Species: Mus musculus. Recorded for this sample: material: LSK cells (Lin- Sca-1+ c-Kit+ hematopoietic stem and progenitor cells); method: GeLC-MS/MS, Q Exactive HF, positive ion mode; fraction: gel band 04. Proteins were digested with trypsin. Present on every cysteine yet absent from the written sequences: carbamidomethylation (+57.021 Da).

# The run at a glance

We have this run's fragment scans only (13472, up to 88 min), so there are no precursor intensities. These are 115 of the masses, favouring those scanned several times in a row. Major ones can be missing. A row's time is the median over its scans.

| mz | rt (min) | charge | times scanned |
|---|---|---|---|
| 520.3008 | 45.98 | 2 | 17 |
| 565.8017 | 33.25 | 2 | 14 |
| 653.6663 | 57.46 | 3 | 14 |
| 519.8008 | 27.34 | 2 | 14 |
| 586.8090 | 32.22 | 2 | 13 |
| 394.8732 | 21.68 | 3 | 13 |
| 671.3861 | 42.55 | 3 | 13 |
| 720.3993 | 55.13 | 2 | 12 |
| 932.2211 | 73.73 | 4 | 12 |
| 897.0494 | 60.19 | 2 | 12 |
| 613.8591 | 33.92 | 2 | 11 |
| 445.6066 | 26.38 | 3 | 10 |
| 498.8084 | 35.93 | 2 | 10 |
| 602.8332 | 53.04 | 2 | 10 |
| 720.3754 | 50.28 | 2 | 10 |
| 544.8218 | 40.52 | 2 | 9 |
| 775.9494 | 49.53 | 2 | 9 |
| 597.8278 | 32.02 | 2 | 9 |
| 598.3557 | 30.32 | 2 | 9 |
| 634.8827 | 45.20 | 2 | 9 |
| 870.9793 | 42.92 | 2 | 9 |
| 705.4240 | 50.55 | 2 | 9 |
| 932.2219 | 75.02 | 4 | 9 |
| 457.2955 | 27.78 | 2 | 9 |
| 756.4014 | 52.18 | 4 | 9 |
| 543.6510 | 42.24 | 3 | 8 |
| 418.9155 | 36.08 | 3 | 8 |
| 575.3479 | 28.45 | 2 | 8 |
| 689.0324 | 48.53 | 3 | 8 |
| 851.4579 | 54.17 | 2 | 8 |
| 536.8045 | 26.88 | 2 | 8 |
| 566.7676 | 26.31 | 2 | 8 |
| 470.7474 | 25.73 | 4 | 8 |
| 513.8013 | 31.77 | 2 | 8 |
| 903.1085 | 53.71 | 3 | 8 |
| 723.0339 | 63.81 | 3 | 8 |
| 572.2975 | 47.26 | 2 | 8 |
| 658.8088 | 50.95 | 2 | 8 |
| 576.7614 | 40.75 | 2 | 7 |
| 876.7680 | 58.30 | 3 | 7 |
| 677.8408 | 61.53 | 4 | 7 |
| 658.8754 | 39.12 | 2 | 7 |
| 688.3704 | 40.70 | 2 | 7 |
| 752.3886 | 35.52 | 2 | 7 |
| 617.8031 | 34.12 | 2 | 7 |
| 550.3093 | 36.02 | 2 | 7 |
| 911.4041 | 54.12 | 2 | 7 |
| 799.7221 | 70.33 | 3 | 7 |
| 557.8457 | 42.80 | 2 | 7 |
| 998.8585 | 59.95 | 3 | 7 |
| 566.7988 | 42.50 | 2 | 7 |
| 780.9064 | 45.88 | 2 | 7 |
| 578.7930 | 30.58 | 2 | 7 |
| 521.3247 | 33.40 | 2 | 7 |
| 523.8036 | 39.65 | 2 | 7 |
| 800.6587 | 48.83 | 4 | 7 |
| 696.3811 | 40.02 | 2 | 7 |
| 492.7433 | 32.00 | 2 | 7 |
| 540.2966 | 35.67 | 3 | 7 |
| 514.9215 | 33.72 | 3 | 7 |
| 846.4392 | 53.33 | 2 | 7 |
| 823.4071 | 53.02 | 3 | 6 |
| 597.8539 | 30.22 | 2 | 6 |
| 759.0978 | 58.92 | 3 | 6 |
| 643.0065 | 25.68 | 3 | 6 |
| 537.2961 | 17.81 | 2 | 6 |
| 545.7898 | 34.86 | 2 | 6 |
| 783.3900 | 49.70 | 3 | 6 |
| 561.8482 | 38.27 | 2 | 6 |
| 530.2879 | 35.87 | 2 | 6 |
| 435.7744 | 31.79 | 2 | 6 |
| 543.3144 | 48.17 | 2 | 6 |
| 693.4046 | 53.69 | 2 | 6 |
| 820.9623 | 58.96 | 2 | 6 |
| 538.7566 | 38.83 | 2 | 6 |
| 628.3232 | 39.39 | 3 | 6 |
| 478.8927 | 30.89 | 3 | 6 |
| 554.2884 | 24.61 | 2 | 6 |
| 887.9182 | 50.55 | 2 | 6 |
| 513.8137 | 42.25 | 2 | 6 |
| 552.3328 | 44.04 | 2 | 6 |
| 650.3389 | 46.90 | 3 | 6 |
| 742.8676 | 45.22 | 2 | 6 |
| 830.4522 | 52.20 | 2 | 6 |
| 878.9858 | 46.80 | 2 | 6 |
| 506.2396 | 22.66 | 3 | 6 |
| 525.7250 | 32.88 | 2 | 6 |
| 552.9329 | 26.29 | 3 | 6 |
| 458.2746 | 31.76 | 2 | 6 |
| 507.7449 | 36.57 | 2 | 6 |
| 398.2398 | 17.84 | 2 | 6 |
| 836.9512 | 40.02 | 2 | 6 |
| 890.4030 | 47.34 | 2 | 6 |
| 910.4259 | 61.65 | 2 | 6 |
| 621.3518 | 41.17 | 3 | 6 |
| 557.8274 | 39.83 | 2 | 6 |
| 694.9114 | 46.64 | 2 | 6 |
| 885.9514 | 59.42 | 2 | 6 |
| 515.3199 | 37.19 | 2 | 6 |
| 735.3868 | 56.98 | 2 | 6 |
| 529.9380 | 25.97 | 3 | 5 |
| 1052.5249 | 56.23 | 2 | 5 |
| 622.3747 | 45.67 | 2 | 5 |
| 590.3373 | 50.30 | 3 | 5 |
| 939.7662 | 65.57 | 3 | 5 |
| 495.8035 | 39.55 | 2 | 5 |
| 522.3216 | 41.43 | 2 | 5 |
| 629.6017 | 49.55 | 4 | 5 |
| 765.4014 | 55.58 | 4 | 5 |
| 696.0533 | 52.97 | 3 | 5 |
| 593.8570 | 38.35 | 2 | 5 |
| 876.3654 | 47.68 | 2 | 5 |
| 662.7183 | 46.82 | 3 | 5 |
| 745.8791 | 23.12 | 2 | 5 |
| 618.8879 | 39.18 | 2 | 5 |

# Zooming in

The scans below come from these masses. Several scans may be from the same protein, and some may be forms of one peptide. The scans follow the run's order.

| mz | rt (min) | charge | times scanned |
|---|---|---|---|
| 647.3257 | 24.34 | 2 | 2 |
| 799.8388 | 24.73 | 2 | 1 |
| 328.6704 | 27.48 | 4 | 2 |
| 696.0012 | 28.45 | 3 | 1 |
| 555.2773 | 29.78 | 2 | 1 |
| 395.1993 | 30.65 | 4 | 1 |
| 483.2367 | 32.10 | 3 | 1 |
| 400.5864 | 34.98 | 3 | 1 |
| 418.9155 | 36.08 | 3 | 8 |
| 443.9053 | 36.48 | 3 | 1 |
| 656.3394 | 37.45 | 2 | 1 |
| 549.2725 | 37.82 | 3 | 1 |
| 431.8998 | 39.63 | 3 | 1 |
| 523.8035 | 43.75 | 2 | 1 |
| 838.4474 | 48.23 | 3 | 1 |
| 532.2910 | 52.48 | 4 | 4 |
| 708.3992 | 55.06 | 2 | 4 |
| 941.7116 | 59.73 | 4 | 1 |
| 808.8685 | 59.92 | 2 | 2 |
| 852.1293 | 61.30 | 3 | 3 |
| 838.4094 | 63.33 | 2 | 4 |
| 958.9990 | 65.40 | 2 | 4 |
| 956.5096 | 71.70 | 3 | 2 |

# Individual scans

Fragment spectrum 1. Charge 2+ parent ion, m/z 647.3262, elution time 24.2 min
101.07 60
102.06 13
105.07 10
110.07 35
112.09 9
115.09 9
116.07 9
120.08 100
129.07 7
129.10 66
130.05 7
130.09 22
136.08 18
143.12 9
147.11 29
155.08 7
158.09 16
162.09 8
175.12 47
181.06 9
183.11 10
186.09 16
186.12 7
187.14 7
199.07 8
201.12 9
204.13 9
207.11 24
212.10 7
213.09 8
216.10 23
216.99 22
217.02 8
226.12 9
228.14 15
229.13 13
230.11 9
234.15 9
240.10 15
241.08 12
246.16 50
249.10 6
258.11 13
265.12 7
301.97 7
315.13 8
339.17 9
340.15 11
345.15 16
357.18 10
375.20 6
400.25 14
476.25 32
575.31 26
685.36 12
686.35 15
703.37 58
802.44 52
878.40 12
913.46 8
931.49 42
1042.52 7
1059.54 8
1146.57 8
Leading candidate: FSQEVQVTEAR, high
Source protein: Ribonucleoside-diphosphate reductase subunit M2 (Rrm2, P11157)
Labelled peaks:
mz,ion
101.07,immonium Q
102.06,immonium E
112.09,immonium R-NH3
120.08,immonium F
158.09,y1-NH3
175.12,y1
183.11,internal VT-H2O
201.12,internal VT
207.11,a2
216.10,internal SQ
228.14,internal VQ
229.13,y2-NH3
230.11,internal QE-CO
240.10,internal QE-H2O
246.16,y2
258.11,internal QE
339.17,internal QEV-H2O
357.18,internal QEV
375.20,y3
476.25,y4
575.31,y5
685.36,y6-H2O
686.35,y6-NH3
703.37,y6
802.44,y7
931.49,y8
1042.52,y9-NH3
1059.54,y9
1146.57,y10

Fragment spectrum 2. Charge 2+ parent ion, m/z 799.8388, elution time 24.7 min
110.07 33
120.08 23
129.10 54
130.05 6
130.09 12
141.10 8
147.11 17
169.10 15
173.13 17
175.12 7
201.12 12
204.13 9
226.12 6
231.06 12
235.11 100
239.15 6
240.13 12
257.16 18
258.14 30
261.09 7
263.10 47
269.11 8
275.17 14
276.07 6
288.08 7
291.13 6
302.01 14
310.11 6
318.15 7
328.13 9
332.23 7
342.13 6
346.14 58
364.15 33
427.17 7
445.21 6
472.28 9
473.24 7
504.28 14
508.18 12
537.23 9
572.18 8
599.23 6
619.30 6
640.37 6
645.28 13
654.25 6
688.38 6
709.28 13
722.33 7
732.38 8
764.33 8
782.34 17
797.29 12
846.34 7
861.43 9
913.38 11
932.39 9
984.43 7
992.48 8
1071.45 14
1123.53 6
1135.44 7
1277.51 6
Leading candidate: DDGSTMMEIDGDKGK, fairly high
Source protein: Actin-like protein 6A (Actl6a, Q9Z2N8)
Labelled peaks:
mz,ion
129.10,y1-H2O
130.09,y1-NH3
147.11,y1
204.13,y2
231.06,b2
288.08,b3
332.23,y3
504.28,y5
619.30,y6
732.38,y7
861.43,y8
992.48,y9
1123.53,y10

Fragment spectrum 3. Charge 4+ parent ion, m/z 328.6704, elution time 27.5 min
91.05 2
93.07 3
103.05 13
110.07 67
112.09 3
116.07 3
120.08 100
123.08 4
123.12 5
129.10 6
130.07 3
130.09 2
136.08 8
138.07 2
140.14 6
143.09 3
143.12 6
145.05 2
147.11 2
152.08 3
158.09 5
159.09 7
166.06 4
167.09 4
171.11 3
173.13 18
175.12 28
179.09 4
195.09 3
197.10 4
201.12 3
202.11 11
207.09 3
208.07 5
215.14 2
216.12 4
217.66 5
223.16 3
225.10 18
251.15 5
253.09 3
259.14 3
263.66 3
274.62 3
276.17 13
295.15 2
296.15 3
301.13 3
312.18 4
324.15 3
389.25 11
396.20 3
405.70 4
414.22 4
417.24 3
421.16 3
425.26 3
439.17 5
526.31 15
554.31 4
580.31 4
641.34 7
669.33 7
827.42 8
Leading candidate: FLSHWDHITR, high
Source protein: Enoyl-CoA hydratase, mitochondrial (Echs1, Q8BH95)
Labelled peaks:
mz,ion
110.07,immonium H
112.09,immonium R-NH3
120.08,immonium F
158.09,y1-NH3
159.09,immonium W
173.13,internal LS-CO
175.12,y1
197.10,internal SH-CO
201.12,internal LS
207.09,internal SH-H2O
215.14,internal IT
223.16,internal HI-CO
225.10,internal SH
251.15,internal HI
253.09,internal DH
259.14,y2-NH3
263.66,y4(2+)
276.17,y2
296.15,internal HW-CO
324.15,internal HW
389.25,y3
405.70,y6-NH3(2+)
414.22,y6(2+)
439.17,internal HWD
526.31,y4
641.34,y5
827.42,y6

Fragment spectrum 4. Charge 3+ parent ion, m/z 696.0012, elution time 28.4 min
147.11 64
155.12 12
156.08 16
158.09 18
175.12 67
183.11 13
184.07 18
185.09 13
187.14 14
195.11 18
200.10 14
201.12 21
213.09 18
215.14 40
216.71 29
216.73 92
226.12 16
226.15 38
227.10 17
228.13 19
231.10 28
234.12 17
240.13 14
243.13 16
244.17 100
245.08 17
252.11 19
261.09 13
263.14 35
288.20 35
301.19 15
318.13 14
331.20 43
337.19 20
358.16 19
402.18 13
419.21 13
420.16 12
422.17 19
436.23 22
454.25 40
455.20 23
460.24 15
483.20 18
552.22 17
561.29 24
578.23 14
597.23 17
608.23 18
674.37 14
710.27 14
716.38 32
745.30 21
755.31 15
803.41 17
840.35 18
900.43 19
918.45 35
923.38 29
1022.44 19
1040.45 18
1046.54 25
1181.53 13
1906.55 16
Leading candidate: GGSGSHNWGTVKDELTESPK, high
Source protein: SERPINE1 mRNA-binding protein 1 (Serbp1, Q9CY58)
Labelled peaks:
mz,ion
147.11,y1
184.07,b3-H2O
226.15,y2-H2O
244.17,y2
318.13,internal TES
331.20,y3
358.16,internal DEL
455.20,a6
460.24,y4
483.20,b6
561.29,y5
597.23,b7
674.37,y6
803.41,y7
840.35,b9
900.43,y8-H2O
918.45,y8
923.38,b10-H2O
1022.44,b11-H2O
1040.45,b11
1046.54,y9

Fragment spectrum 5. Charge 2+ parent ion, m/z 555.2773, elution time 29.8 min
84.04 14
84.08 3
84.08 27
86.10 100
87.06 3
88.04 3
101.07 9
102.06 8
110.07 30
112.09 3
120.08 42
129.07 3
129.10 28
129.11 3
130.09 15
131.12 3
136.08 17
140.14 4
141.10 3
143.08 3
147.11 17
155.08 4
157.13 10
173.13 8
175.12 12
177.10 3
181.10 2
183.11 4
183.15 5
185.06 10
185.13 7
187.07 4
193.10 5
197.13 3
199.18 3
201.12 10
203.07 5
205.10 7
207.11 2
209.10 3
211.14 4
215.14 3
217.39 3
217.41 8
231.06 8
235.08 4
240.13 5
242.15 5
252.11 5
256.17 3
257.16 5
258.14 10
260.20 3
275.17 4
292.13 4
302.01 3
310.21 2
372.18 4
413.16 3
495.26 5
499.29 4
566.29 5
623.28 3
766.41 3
Leading candidate: DDLSLAGYQK, high
Source protein: Twinfilin-2 (Twf2, Q9Z0P5)
Labelled peaks:
mz,ion
84.04,immonium Q-NH3
84.08,immonium K-NH3
86.10,immonium L/I
88.04,a1
101.07,immonium Q
129.10,y1-H2O
130.09,y1-NH3
136.08,immonium Y
147.11,y1
203.07,a2
231.06,b2
242.15,internal LAG
257.16,y2-H2O
258.14,y2-NH3
275.17,y2
292.13,internal AGY
413.16,b4-H2O
495.26,y4
566.29,y5
766.41,y7

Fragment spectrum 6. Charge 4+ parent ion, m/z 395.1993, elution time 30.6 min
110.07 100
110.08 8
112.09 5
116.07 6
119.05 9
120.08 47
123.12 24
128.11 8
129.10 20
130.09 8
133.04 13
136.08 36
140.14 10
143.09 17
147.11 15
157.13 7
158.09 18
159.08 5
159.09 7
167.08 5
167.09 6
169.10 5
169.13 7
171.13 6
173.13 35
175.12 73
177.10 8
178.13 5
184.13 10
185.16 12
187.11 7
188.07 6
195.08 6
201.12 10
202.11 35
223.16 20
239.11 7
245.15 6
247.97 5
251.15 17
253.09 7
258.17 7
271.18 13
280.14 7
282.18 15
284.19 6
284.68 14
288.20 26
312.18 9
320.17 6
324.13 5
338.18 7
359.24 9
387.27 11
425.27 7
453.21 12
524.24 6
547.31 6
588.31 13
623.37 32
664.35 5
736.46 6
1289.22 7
Leading candidate: MEEDSIHLPTHLR, fairly high
Source protein: Transcription factor ETV6 (Etv6, P97360)
Labelled peaks:
mz,ion
110.07,immonium H
112.09,immonium R-NH3
158.09,y1-NH3
175.12,y1
271.18,y2-NH3
288.20,y2
312.18,y5(2+)
338.18,internal SIH
425.27,y3
453.21,internal DSIH
623.37,y5
736.46,y6

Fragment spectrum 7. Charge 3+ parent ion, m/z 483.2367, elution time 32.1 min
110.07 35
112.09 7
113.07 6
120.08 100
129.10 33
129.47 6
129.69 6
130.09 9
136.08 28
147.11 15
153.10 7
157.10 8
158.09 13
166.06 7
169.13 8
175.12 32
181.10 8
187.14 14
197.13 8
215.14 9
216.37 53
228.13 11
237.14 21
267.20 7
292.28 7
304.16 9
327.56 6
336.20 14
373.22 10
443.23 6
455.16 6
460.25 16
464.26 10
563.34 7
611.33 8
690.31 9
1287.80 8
Leading candidate: VHVQFFDDSPTR, high
Source protein: DNA mismatch repair protein Msh6 (Msh6, P54276)
Labelled peaks:
mz,ion
110.07,immonium H
112.09,immonium R-NH3
120.08,immonium F
158.09,y1-NH3
175.12,y1
228.13,internal VQ
237.14,b2
336.20,b3
373.22,y3
443.23,y4-NH3
460.25,y4
464.26,b4
611.33,b5
690.31,y6

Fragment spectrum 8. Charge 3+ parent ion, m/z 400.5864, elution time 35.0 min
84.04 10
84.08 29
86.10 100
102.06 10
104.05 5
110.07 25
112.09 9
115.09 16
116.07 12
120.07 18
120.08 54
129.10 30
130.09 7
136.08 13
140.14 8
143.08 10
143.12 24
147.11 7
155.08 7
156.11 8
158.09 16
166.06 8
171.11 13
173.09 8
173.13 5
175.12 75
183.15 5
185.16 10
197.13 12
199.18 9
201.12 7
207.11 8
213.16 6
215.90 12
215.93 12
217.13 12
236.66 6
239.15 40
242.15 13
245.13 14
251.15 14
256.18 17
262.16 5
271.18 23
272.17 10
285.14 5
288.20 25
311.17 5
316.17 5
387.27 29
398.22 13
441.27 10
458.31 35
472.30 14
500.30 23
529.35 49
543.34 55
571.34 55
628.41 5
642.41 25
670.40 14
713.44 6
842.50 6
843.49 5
Leading candidate: VRPFAVAAVLR via the M+1 peak, fairly high
Labelled peaks:
mz,ion
86.10,immonium L/I
112.09,immonium R-NH3
115.09,internal AA-CO
120.08,b2-NH3(2+)
143.08,internal AA
143.12,internal AV-CO
158.09,y1-NH3
171.11,internal AV
175.12,y1
185.16,internal VL-CO
213.16,internal VL
217.13,internal PF-CO
239.15,b2-NH3
242.15,internal AVA
245.13,internal PF
256.18,b2
271.18,y2-NH3
288.20,y2
316.17,internal PFA
387.27,y3
458.31,y4
472.30,a4
500.30,b4
529.35,y5
543.34,a5
571.34,b5
628.41,y6
642.41,a6
670.40,b6

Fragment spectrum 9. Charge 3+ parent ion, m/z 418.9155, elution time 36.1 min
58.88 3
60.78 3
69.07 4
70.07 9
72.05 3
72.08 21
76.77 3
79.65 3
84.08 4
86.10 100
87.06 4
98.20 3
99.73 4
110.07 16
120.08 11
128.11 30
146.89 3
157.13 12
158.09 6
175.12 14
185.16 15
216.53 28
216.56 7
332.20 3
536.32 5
Leading candidate: AALQRQLEAVR, low
Source protein: Tripartite motif-containing protein 3 (Trim3, Q9R1R2), if the peptide is right
Labelled peaks:
mz,ion
72.08,immonium V
86.10,immonium L/I
158.09,y1-NH3
175.12,y1

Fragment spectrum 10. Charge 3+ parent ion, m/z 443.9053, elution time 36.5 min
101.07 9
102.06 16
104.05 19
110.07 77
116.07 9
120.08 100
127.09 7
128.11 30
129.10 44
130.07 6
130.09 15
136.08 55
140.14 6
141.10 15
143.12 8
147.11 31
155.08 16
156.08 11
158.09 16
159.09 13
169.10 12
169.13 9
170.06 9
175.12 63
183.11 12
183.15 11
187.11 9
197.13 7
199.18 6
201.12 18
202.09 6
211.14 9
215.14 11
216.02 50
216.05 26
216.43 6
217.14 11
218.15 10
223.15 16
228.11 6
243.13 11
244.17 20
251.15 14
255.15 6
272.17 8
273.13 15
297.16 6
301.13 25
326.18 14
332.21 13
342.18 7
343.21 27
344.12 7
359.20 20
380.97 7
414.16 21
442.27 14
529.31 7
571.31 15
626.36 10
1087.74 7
Leading candidate: HYMITLEVPAR, high
Source protein: Mitochondrial chaperone BCS1 (Bcs1l, Q9CZP5)
Labelled peaks:
mz,ion
102.06,immonium E
104.05,immonium M
110.07,immonium H
136.08,immonium Y
158.09,y1-NH3
175.12,y1
273.13,b4(2+)
301.13,b2
326.18,y3-NH3
343.21,y3
414.16,b3-H2O
442.27,y4
571.31,y5

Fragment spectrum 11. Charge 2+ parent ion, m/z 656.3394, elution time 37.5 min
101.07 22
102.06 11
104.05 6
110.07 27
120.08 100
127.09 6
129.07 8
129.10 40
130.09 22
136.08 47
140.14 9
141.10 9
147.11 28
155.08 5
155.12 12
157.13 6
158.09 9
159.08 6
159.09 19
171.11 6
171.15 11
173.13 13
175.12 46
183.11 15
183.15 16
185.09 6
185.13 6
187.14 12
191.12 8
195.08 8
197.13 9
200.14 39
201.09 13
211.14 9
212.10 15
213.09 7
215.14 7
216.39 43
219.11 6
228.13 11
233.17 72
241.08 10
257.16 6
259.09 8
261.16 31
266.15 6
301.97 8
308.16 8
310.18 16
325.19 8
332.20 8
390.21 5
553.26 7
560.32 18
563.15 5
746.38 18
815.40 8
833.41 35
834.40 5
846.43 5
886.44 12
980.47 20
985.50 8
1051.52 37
Leading candidate: FIAFSGEGQSLR, high
Source protein: Ubiquitin recognition factor in ER-associated degradation protein 1 (Ufd1, P70362)
Labelled peaks:
mz,ion
101.07,immonium Q
102.06,immonium E
120.08,immonium F
158.09,y1-NH3
175.12,y1
233.17,a2
261.16,b2
332.20,b3
560.32,y5
746.38,y7
815.40,y8-H2O
833.41,y8
980.47,y9
1051.52,y10

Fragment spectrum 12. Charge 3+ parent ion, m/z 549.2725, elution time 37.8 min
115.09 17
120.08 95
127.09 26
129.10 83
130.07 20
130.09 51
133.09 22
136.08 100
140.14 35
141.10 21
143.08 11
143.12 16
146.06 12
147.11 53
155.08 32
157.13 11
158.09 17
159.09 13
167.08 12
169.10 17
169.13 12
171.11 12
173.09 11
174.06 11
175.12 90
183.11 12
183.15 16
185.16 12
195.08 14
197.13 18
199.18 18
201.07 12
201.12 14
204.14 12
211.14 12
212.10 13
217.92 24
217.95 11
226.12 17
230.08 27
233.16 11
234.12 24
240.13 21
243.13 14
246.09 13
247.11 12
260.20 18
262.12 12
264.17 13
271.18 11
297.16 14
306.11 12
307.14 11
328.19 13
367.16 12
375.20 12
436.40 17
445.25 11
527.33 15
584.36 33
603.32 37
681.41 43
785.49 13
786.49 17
Leading candidate: [+42.0106]-MEPGPDGPAAPGPAAIR, fairly high
Source protein: Spermidine synthase (Srm, Q64674)
Labelled peaks:
mz,ion
146.06,a1
158.09,y1-NH3
174.06,b1
175.12,y1
264.17,y5(2+)
271.18,y2-NH3
527.33,y5
584.36,y6
681.41,y7

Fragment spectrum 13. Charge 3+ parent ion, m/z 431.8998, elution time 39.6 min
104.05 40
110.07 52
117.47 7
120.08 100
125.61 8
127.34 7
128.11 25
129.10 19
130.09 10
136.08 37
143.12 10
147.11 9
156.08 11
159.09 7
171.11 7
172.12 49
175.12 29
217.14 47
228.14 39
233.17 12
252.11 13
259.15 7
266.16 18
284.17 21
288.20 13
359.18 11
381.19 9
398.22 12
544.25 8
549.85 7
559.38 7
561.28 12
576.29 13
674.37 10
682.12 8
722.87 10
Leading candidate: MIGGLFIYNHK via the M+1 peak, fairly high
Labelled peaks:
mz,ion
104.05,immonium M
110.07,immonium H
120.08,immonium F
129.10,y1-H2O
130.09,y1-NH3
136.08,immonium Y
143.12,internal IG-CO
147.11,y1
171.11,internal IG
217.14,a2
228.14,internal IGG
252.11,internal NH
266.16,y2-H2O
284.17,y2
359.18,b4
381.19,y3-NH3
398.22,y3
544.25,y4-NH3
561.28,y4
674.37,y5

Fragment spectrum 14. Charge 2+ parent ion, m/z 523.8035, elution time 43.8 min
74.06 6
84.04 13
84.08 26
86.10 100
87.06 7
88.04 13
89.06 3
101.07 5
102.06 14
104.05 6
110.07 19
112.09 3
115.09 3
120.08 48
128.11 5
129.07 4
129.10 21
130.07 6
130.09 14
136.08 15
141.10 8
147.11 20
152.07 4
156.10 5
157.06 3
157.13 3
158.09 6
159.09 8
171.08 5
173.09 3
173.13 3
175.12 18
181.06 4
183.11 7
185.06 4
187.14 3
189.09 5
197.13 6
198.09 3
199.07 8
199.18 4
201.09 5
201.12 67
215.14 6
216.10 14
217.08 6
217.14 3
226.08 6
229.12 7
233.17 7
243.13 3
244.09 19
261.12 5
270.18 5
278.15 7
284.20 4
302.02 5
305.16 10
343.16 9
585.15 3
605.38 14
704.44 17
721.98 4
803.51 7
Leading candidate: NEVVGLIFR, high
Source protein: Outer mitochondrial transmembrane helix translocase (Atad1, Q9D5T0)
Labelled peaks:
mz,ion
84.04,immonium E-H2O
86.10,immonium L/I
87.06,a1
102.06,immonium E
112.09,immonium R-NH3
120.08,immonium F
158.09,y1-NH3
175.12,y1
216.10,a2
226.08,b2-H2O
244.09,b2
270.18,internal VGL
284.20,internal GLI
305.16,y2-NH3
343.16,b3
605.38,y5
704.44,y6
803.51,y7

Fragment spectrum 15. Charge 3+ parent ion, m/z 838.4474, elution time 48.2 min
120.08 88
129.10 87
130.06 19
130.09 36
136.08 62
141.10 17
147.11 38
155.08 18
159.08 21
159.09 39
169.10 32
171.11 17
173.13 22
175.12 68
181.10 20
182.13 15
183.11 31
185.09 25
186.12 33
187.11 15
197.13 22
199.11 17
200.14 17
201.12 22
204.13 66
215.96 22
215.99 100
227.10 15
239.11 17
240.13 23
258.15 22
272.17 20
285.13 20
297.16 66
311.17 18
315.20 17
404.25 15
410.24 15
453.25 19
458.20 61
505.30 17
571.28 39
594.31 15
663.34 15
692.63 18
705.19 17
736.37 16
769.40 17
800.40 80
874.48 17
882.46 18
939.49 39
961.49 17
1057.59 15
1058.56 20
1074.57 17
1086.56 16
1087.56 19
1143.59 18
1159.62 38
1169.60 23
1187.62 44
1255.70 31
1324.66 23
Leading candidate: DRADLPTLGFTHFQPAQLTTVGK, high
Source protein: Adenylosuccinate lyase (Adsl, P54822)
Labelled peaks:
mz,ion
120.08,immonium F
129.10,y1-H2O
130.09,y1-NH3
147.11,y1
186.12,y2-H2O
187.11,y2-NH3
204.13,y2
240.13,internal TVG-H2O
258.15,internal TVG
297.16,internal QPA
404.25,y4
410.24,internal PAQL
458.20,b4
505.30,y5
571.28,b5
594.31,b11(2+)
736.37,b13(2+)
769.40,b7
800.40,b14(2+)
882.46,b8
939.49,b9
1086.56,b10
1087.56,b10+i
1159.62,a11
1169.60,b11-H2O
1187.62,b11
1324.66,b12

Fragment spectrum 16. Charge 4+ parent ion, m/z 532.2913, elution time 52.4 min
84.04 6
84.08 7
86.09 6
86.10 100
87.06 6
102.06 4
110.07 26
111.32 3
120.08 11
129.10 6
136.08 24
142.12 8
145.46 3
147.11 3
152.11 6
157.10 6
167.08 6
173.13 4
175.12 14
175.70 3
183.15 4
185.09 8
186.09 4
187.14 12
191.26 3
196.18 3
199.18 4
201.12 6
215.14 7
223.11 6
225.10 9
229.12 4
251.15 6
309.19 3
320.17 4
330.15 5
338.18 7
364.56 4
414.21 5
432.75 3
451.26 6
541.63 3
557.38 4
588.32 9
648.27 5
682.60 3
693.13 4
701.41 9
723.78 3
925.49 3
Leading candidate: LTPSYNADILLSHLHYLR, fairly high
Source protein: Transcriptional regulator ERG (Erg, P81270)
Labelled peaks:
mz,ion
86.10,immonium L/I
87.06,immonium N
110.07,immonium H
136.08,immonium Y
157.10,internal PS-CO
167.08,internal PS-H2O
173.13,internal LS-CO
175.12,y1
185.09,internal PS
186.09,internal NA
187.14,a2
201.12,internal LS
215.14,b2
225.10,internal SH
229.12,internal DI
251.15,internal HL
320.17,internal LSH-H2O
338.18,internal LSH
451.26,y3
588.32,y4
701.41,y5
925.49,y7

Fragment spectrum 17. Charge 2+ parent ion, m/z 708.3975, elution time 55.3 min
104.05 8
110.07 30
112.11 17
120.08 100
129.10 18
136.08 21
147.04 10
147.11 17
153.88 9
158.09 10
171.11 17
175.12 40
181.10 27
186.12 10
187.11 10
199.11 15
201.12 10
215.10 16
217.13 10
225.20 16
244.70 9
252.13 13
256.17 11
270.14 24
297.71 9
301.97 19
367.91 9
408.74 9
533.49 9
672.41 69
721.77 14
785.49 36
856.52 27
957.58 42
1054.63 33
Leading candidate: VDFPTAIGVVLER, high
Source protein: Actin-like protein 6A (Actl6a, Q9Z2N8)
Labelled peaks:
mz,ion
120.08,immonium F
158.09,y1-NH3
171.11,internal IG
175.12,y1
181.10,internal PT-H2O
187.11,a2
199.11,internal PT
215.10,b2
252.13,internal PTA-H2O
256.17,internal GVV
270.14,internal PTA
672.41,y6
785.49,y7
856.52,y8
957.58,y9
1054.63,y10

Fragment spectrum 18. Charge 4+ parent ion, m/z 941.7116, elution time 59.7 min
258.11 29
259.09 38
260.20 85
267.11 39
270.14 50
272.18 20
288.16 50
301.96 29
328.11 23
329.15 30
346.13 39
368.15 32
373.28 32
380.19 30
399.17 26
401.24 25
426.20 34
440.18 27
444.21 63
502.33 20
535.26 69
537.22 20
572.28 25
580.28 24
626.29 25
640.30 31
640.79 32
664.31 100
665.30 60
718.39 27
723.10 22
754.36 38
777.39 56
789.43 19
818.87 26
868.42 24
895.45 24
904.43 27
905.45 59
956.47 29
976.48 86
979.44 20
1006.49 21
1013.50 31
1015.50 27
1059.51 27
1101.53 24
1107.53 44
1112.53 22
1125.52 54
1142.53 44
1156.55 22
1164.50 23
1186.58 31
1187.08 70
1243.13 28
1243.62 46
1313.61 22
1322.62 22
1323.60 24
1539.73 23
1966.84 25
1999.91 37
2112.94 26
Leading candidate: GEKEQQEAIEHIDEVQNEIDRLNEQASEEILK, fairly high
Source protein: Protein SET (Set, Q9EQU5)
Labelled peaks:
mz,ion
260.20,y2
328.11,internal SEE-H2O
329.15,internal QEA
346.13,internal SEE
373.28,y3
380.19,internal IEH
426.20,b4-H2O
444.21,b4
502.33,y4
572.28,b5
640.30,b11(2+)
718.39,y6
754.36,b13(2+)
789.43,y7
818.87,b14(2+)
868.42,b15(2+)
1006.49,y17-NH3(2+)
1013.50,b9
1101.53,b19-H2O(2+)
1107.53,y28(3+)
1125.52,b10-NH3
1142.53,b10
1186.58,y20(2+)
1187.08,y20(2+)+i
1243.13,y21(2+)

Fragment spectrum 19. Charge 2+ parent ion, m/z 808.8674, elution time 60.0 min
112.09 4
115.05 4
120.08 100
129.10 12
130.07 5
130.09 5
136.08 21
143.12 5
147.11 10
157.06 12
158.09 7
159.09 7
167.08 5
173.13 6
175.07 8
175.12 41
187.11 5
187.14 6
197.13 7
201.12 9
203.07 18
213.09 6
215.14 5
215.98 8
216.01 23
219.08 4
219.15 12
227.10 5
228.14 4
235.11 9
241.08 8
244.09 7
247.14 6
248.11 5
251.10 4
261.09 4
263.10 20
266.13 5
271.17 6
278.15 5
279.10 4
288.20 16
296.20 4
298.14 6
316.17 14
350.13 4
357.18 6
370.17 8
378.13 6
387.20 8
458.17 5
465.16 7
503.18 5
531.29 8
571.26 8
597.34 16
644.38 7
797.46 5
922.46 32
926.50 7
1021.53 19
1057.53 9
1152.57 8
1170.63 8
Leading candidate: SDFDMVDYLNELR, high
Source protein: Importin subunit beta-1 (Kpnb1, P70168)
Labelled peaks:
mz,ion
112.09,immonium R-NH3
120.08,immonium F
136.08,immonium Y
158.09,y1-NH3
175.07,a2
175.12,y1
203.07,b2
235.11,internal DF-CO
244.09,internal NE
251.10,internal DY-CO
263.10,internal DF
271.17,y2-NH3
279.10,internal DY
288.20,y2
350.13,b3
357.18,internal LNE
378.13,internal DFD
465.16,b4
531.29,y4
644.38,y5
922.46,y7
1021.53,y8
1152.57,y9
Probably mixed in: FVSILMESIPLPDR/2 at m/z 808.94, with b2 247.14, y3 387.20, y5 597.34, y8 926.50, y9 1057.53

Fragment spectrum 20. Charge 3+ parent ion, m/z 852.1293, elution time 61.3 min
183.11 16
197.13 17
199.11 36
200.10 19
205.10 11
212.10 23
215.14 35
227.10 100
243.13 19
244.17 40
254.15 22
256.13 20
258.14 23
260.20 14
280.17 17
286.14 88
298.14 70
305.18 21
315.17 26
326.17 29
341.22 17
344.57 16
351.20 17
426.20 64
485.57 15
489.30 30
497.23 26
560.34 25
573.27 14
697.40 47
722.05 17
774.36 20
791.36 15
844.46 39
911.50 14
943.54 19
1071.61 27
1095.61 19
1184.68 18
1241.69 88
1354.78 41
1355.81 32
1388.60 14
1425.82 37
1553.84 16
Leading candidate: GVEITGFPEAQALGLQVFHAGTALK, high
Source protein: Trifunctional purine biosynthetic protein adenosine-3 (Gart, Q64737)
Labelled peaks:
mz,ion
258.14,a3
260.20,y2
286.14,b3
298.14,internal PEA
341.22,internal LQV
426.20,internal PEAQ
489.30,y5
497.23,internal PEAQA
560.34,y6
697.40,y7
844.46,y8
943.54,y9
1184.68,y11
1241.69,y12
1354.78,y13
1425.82,y14

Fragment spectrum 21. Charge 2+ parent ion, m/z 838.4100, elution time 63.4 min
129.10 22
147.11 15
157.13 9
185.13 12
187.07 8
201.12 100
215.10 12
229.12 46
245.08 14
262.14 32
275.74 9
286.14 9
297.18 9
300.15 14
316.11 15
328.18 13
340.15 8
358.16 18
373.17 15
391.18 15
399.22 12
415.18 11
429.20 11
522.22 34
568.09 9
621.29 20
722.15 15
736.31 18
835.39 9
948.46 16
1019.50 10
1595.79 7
Leading candidate: DLADELALVDVMEDK, high
Source protein: L-lactate dehydrogenase A chain (Ldha, P06151)
Labelled peaks:
mz,ion
129.10,y1-H2O
147.11,y1
157.13,internal LA-CO
185.13,internal LA
187.07,internal AD
201.12,a2
215.10,internal VD
229.12,b2
245.08,internal DE
262.14,y2
300.15,b3
316.11,internal ADE
328.18,internal LVD
358.16,internal DEL
373.17,y3-H2O
391.18,y3
399.22,internal ALVD
415.18,b4
522.22,y4
621.29,y5
736.31,y6
835.39,y7
948.46,y8
1019.50,y9

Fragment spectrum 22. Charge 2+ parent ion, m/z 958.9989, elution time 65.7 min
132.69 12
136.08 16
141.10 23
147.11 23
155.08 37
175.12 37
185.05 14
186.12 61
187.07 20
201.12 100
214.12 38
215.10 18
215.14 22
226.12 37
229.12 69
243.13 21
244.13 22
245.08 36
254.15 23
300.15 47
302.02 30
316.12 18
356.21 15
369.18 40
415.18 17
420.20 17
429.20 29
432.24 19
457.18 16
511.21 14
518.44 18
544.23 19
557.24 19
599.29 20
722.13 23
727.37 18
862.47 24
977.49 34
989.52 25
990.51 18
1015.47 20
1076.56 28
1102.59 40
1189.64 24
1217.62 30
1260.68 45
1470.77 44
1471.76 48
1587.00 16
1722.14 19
Against scan 21, this peptide measures about 241.18 Da heavier. The peaks in common include scan 21's b2, b3, b4 and y1. Moved by the same mass: that scan's y5 to 862.47 (y7 here), y6 to 977.49 (y8 here), y7 to 1076.56 (y9 here), y8 to 1189.64 (y10 here), y9 to 1260.68 (y11 here).
Leading candidate: DLADELALVDVMEDKLK, high
Source protein: L-lactate dehydrogenase A chain (Ldha, P06151)
Labelled peaks:
mz,ion
147.11,y1
201.12,a2
229.12,b2
300.15,b3
316.12,internal ADE
415.18,b4
429.20,internal LADE
544.23,b5
862.47,y7
977.49,y8
1076.56,y9
1189.64,y10
1260.68,y11

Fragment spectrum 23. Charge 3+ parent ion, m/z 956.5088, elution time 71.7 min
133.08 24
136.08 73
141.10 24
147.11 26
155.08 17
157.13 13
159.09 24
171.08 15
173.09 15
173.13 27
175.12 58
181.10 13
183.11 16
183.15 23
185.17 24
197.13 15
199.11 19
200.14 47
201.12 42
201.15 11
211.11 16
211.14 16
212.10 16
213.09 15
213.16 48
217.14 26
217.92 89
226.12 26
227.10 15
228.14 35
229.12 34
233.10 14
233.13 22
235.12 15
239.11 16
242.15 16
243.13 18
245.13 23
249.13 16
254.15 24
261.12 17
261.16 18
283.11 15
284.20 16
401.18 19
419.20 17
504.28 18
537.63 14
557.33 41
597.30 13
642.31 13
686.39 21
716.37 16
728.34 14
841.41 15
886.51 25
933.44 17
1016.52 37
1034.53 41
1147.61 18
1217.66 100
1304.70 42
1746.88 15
Leading candidate: NIAPHTVVDSIMTALSPYASLAVNNIR, fairly high
Source protein: RNA-binding protein 5 (Rbm5, Q91YE7)
Labelled peaks:
mz,ion
136.08,immonium Y
175.12,y1
200.14,a2
211.11,b2-NH3
228.14,b2
284.20,internal LAV
686.39,y6
716.37,b7-NH3
886.51,y8
1016.52,b10-H2O
1034.53,b10
1147.61,b11
1217.66,y11
1304.70,y12

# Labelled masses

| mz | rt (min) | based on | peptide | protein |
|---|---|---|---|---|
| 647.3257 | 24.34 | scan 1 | FSQEVQVTEAR | Rrm2 |
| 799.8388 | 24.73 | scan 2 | DDGSTMMEIDGDKGK | Actl6a |
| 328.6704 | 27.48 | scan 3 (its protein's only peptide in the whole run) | FLSHWDHITR | Echs1 (rests on one peptide) |
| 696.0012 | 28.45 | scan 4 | GGSGSHNWGTVKDELTESPK | Serbp1 |
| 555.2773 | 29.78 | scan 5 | DDLSLAGYQK | Twf2 |
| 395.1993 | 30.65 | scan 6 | MEEDSIHLPTHLR | Etv6 |
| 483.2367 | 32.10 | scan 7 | VHVQFFDDSPTR | Msh6 |
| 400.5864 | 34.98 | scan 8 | VRPFAVAAVLR via the M+1 peak | - |
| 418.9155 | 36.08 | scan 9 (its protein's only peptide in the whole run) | AALQRQLEAVR (uncertain) | Trim3, if the peptide is right (rests on one peptide) |
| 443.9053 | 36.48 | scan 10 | HYMITLEVPAR | Bcs1l |
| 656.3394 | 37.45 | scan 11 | FIAFSGEGQSLR | Ufd1 |
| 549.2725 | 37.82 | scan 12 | [+42.0106]-MEPGPDGPAAPGPAAIR | Srm |
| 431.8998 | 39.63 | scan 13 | MIGGLFIYNHK via the M+1 peak | - |
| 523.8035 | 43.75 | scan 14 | NEVVGLIFR | Atad1 |
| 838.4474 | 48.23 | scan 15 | DRADLPTLGFTHFQPAQLTTVGK | Adsl |
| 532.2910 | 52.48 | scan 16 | LTPSYNADILLSHLHYLR | Erg |
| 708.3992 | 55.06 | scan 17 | VDFPTAIGVVLER | Actl6a |
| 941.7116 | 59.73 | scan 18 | GEKEQQEAIEHIDEVQNEIDRLNEQASEEILK | Set |
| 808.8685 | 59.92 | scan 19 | SDFDMVDYLNELR | Kpnb1 |
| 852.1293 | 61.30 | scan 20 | GVEITGFPEAQALGLQVFHAGTALK | Gart |
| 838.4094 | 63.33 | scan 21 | DLADELALVDVMEDK | Ldha |
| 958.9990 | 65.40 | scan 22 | DLADELALVDVMEDKLK | Ldha |
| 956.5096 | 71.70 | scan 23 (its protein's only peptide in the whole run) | NIAPHTVVDSIMTALSPYASLAVNNIR | Rbm5 (rests on one peptide) |

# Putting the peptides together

- Scans 2 and 17: 2 peptides of Actin-like protein 6A (Actl6a, Q9Z2N8). These scans cover residues 35-62 of its 429 residues.
- Scans 21 and 22: 2 peptides of L-lactate dehydrogenase A chain (Ldha, P06151). These scans cover residues 43-59 of its 332 residues.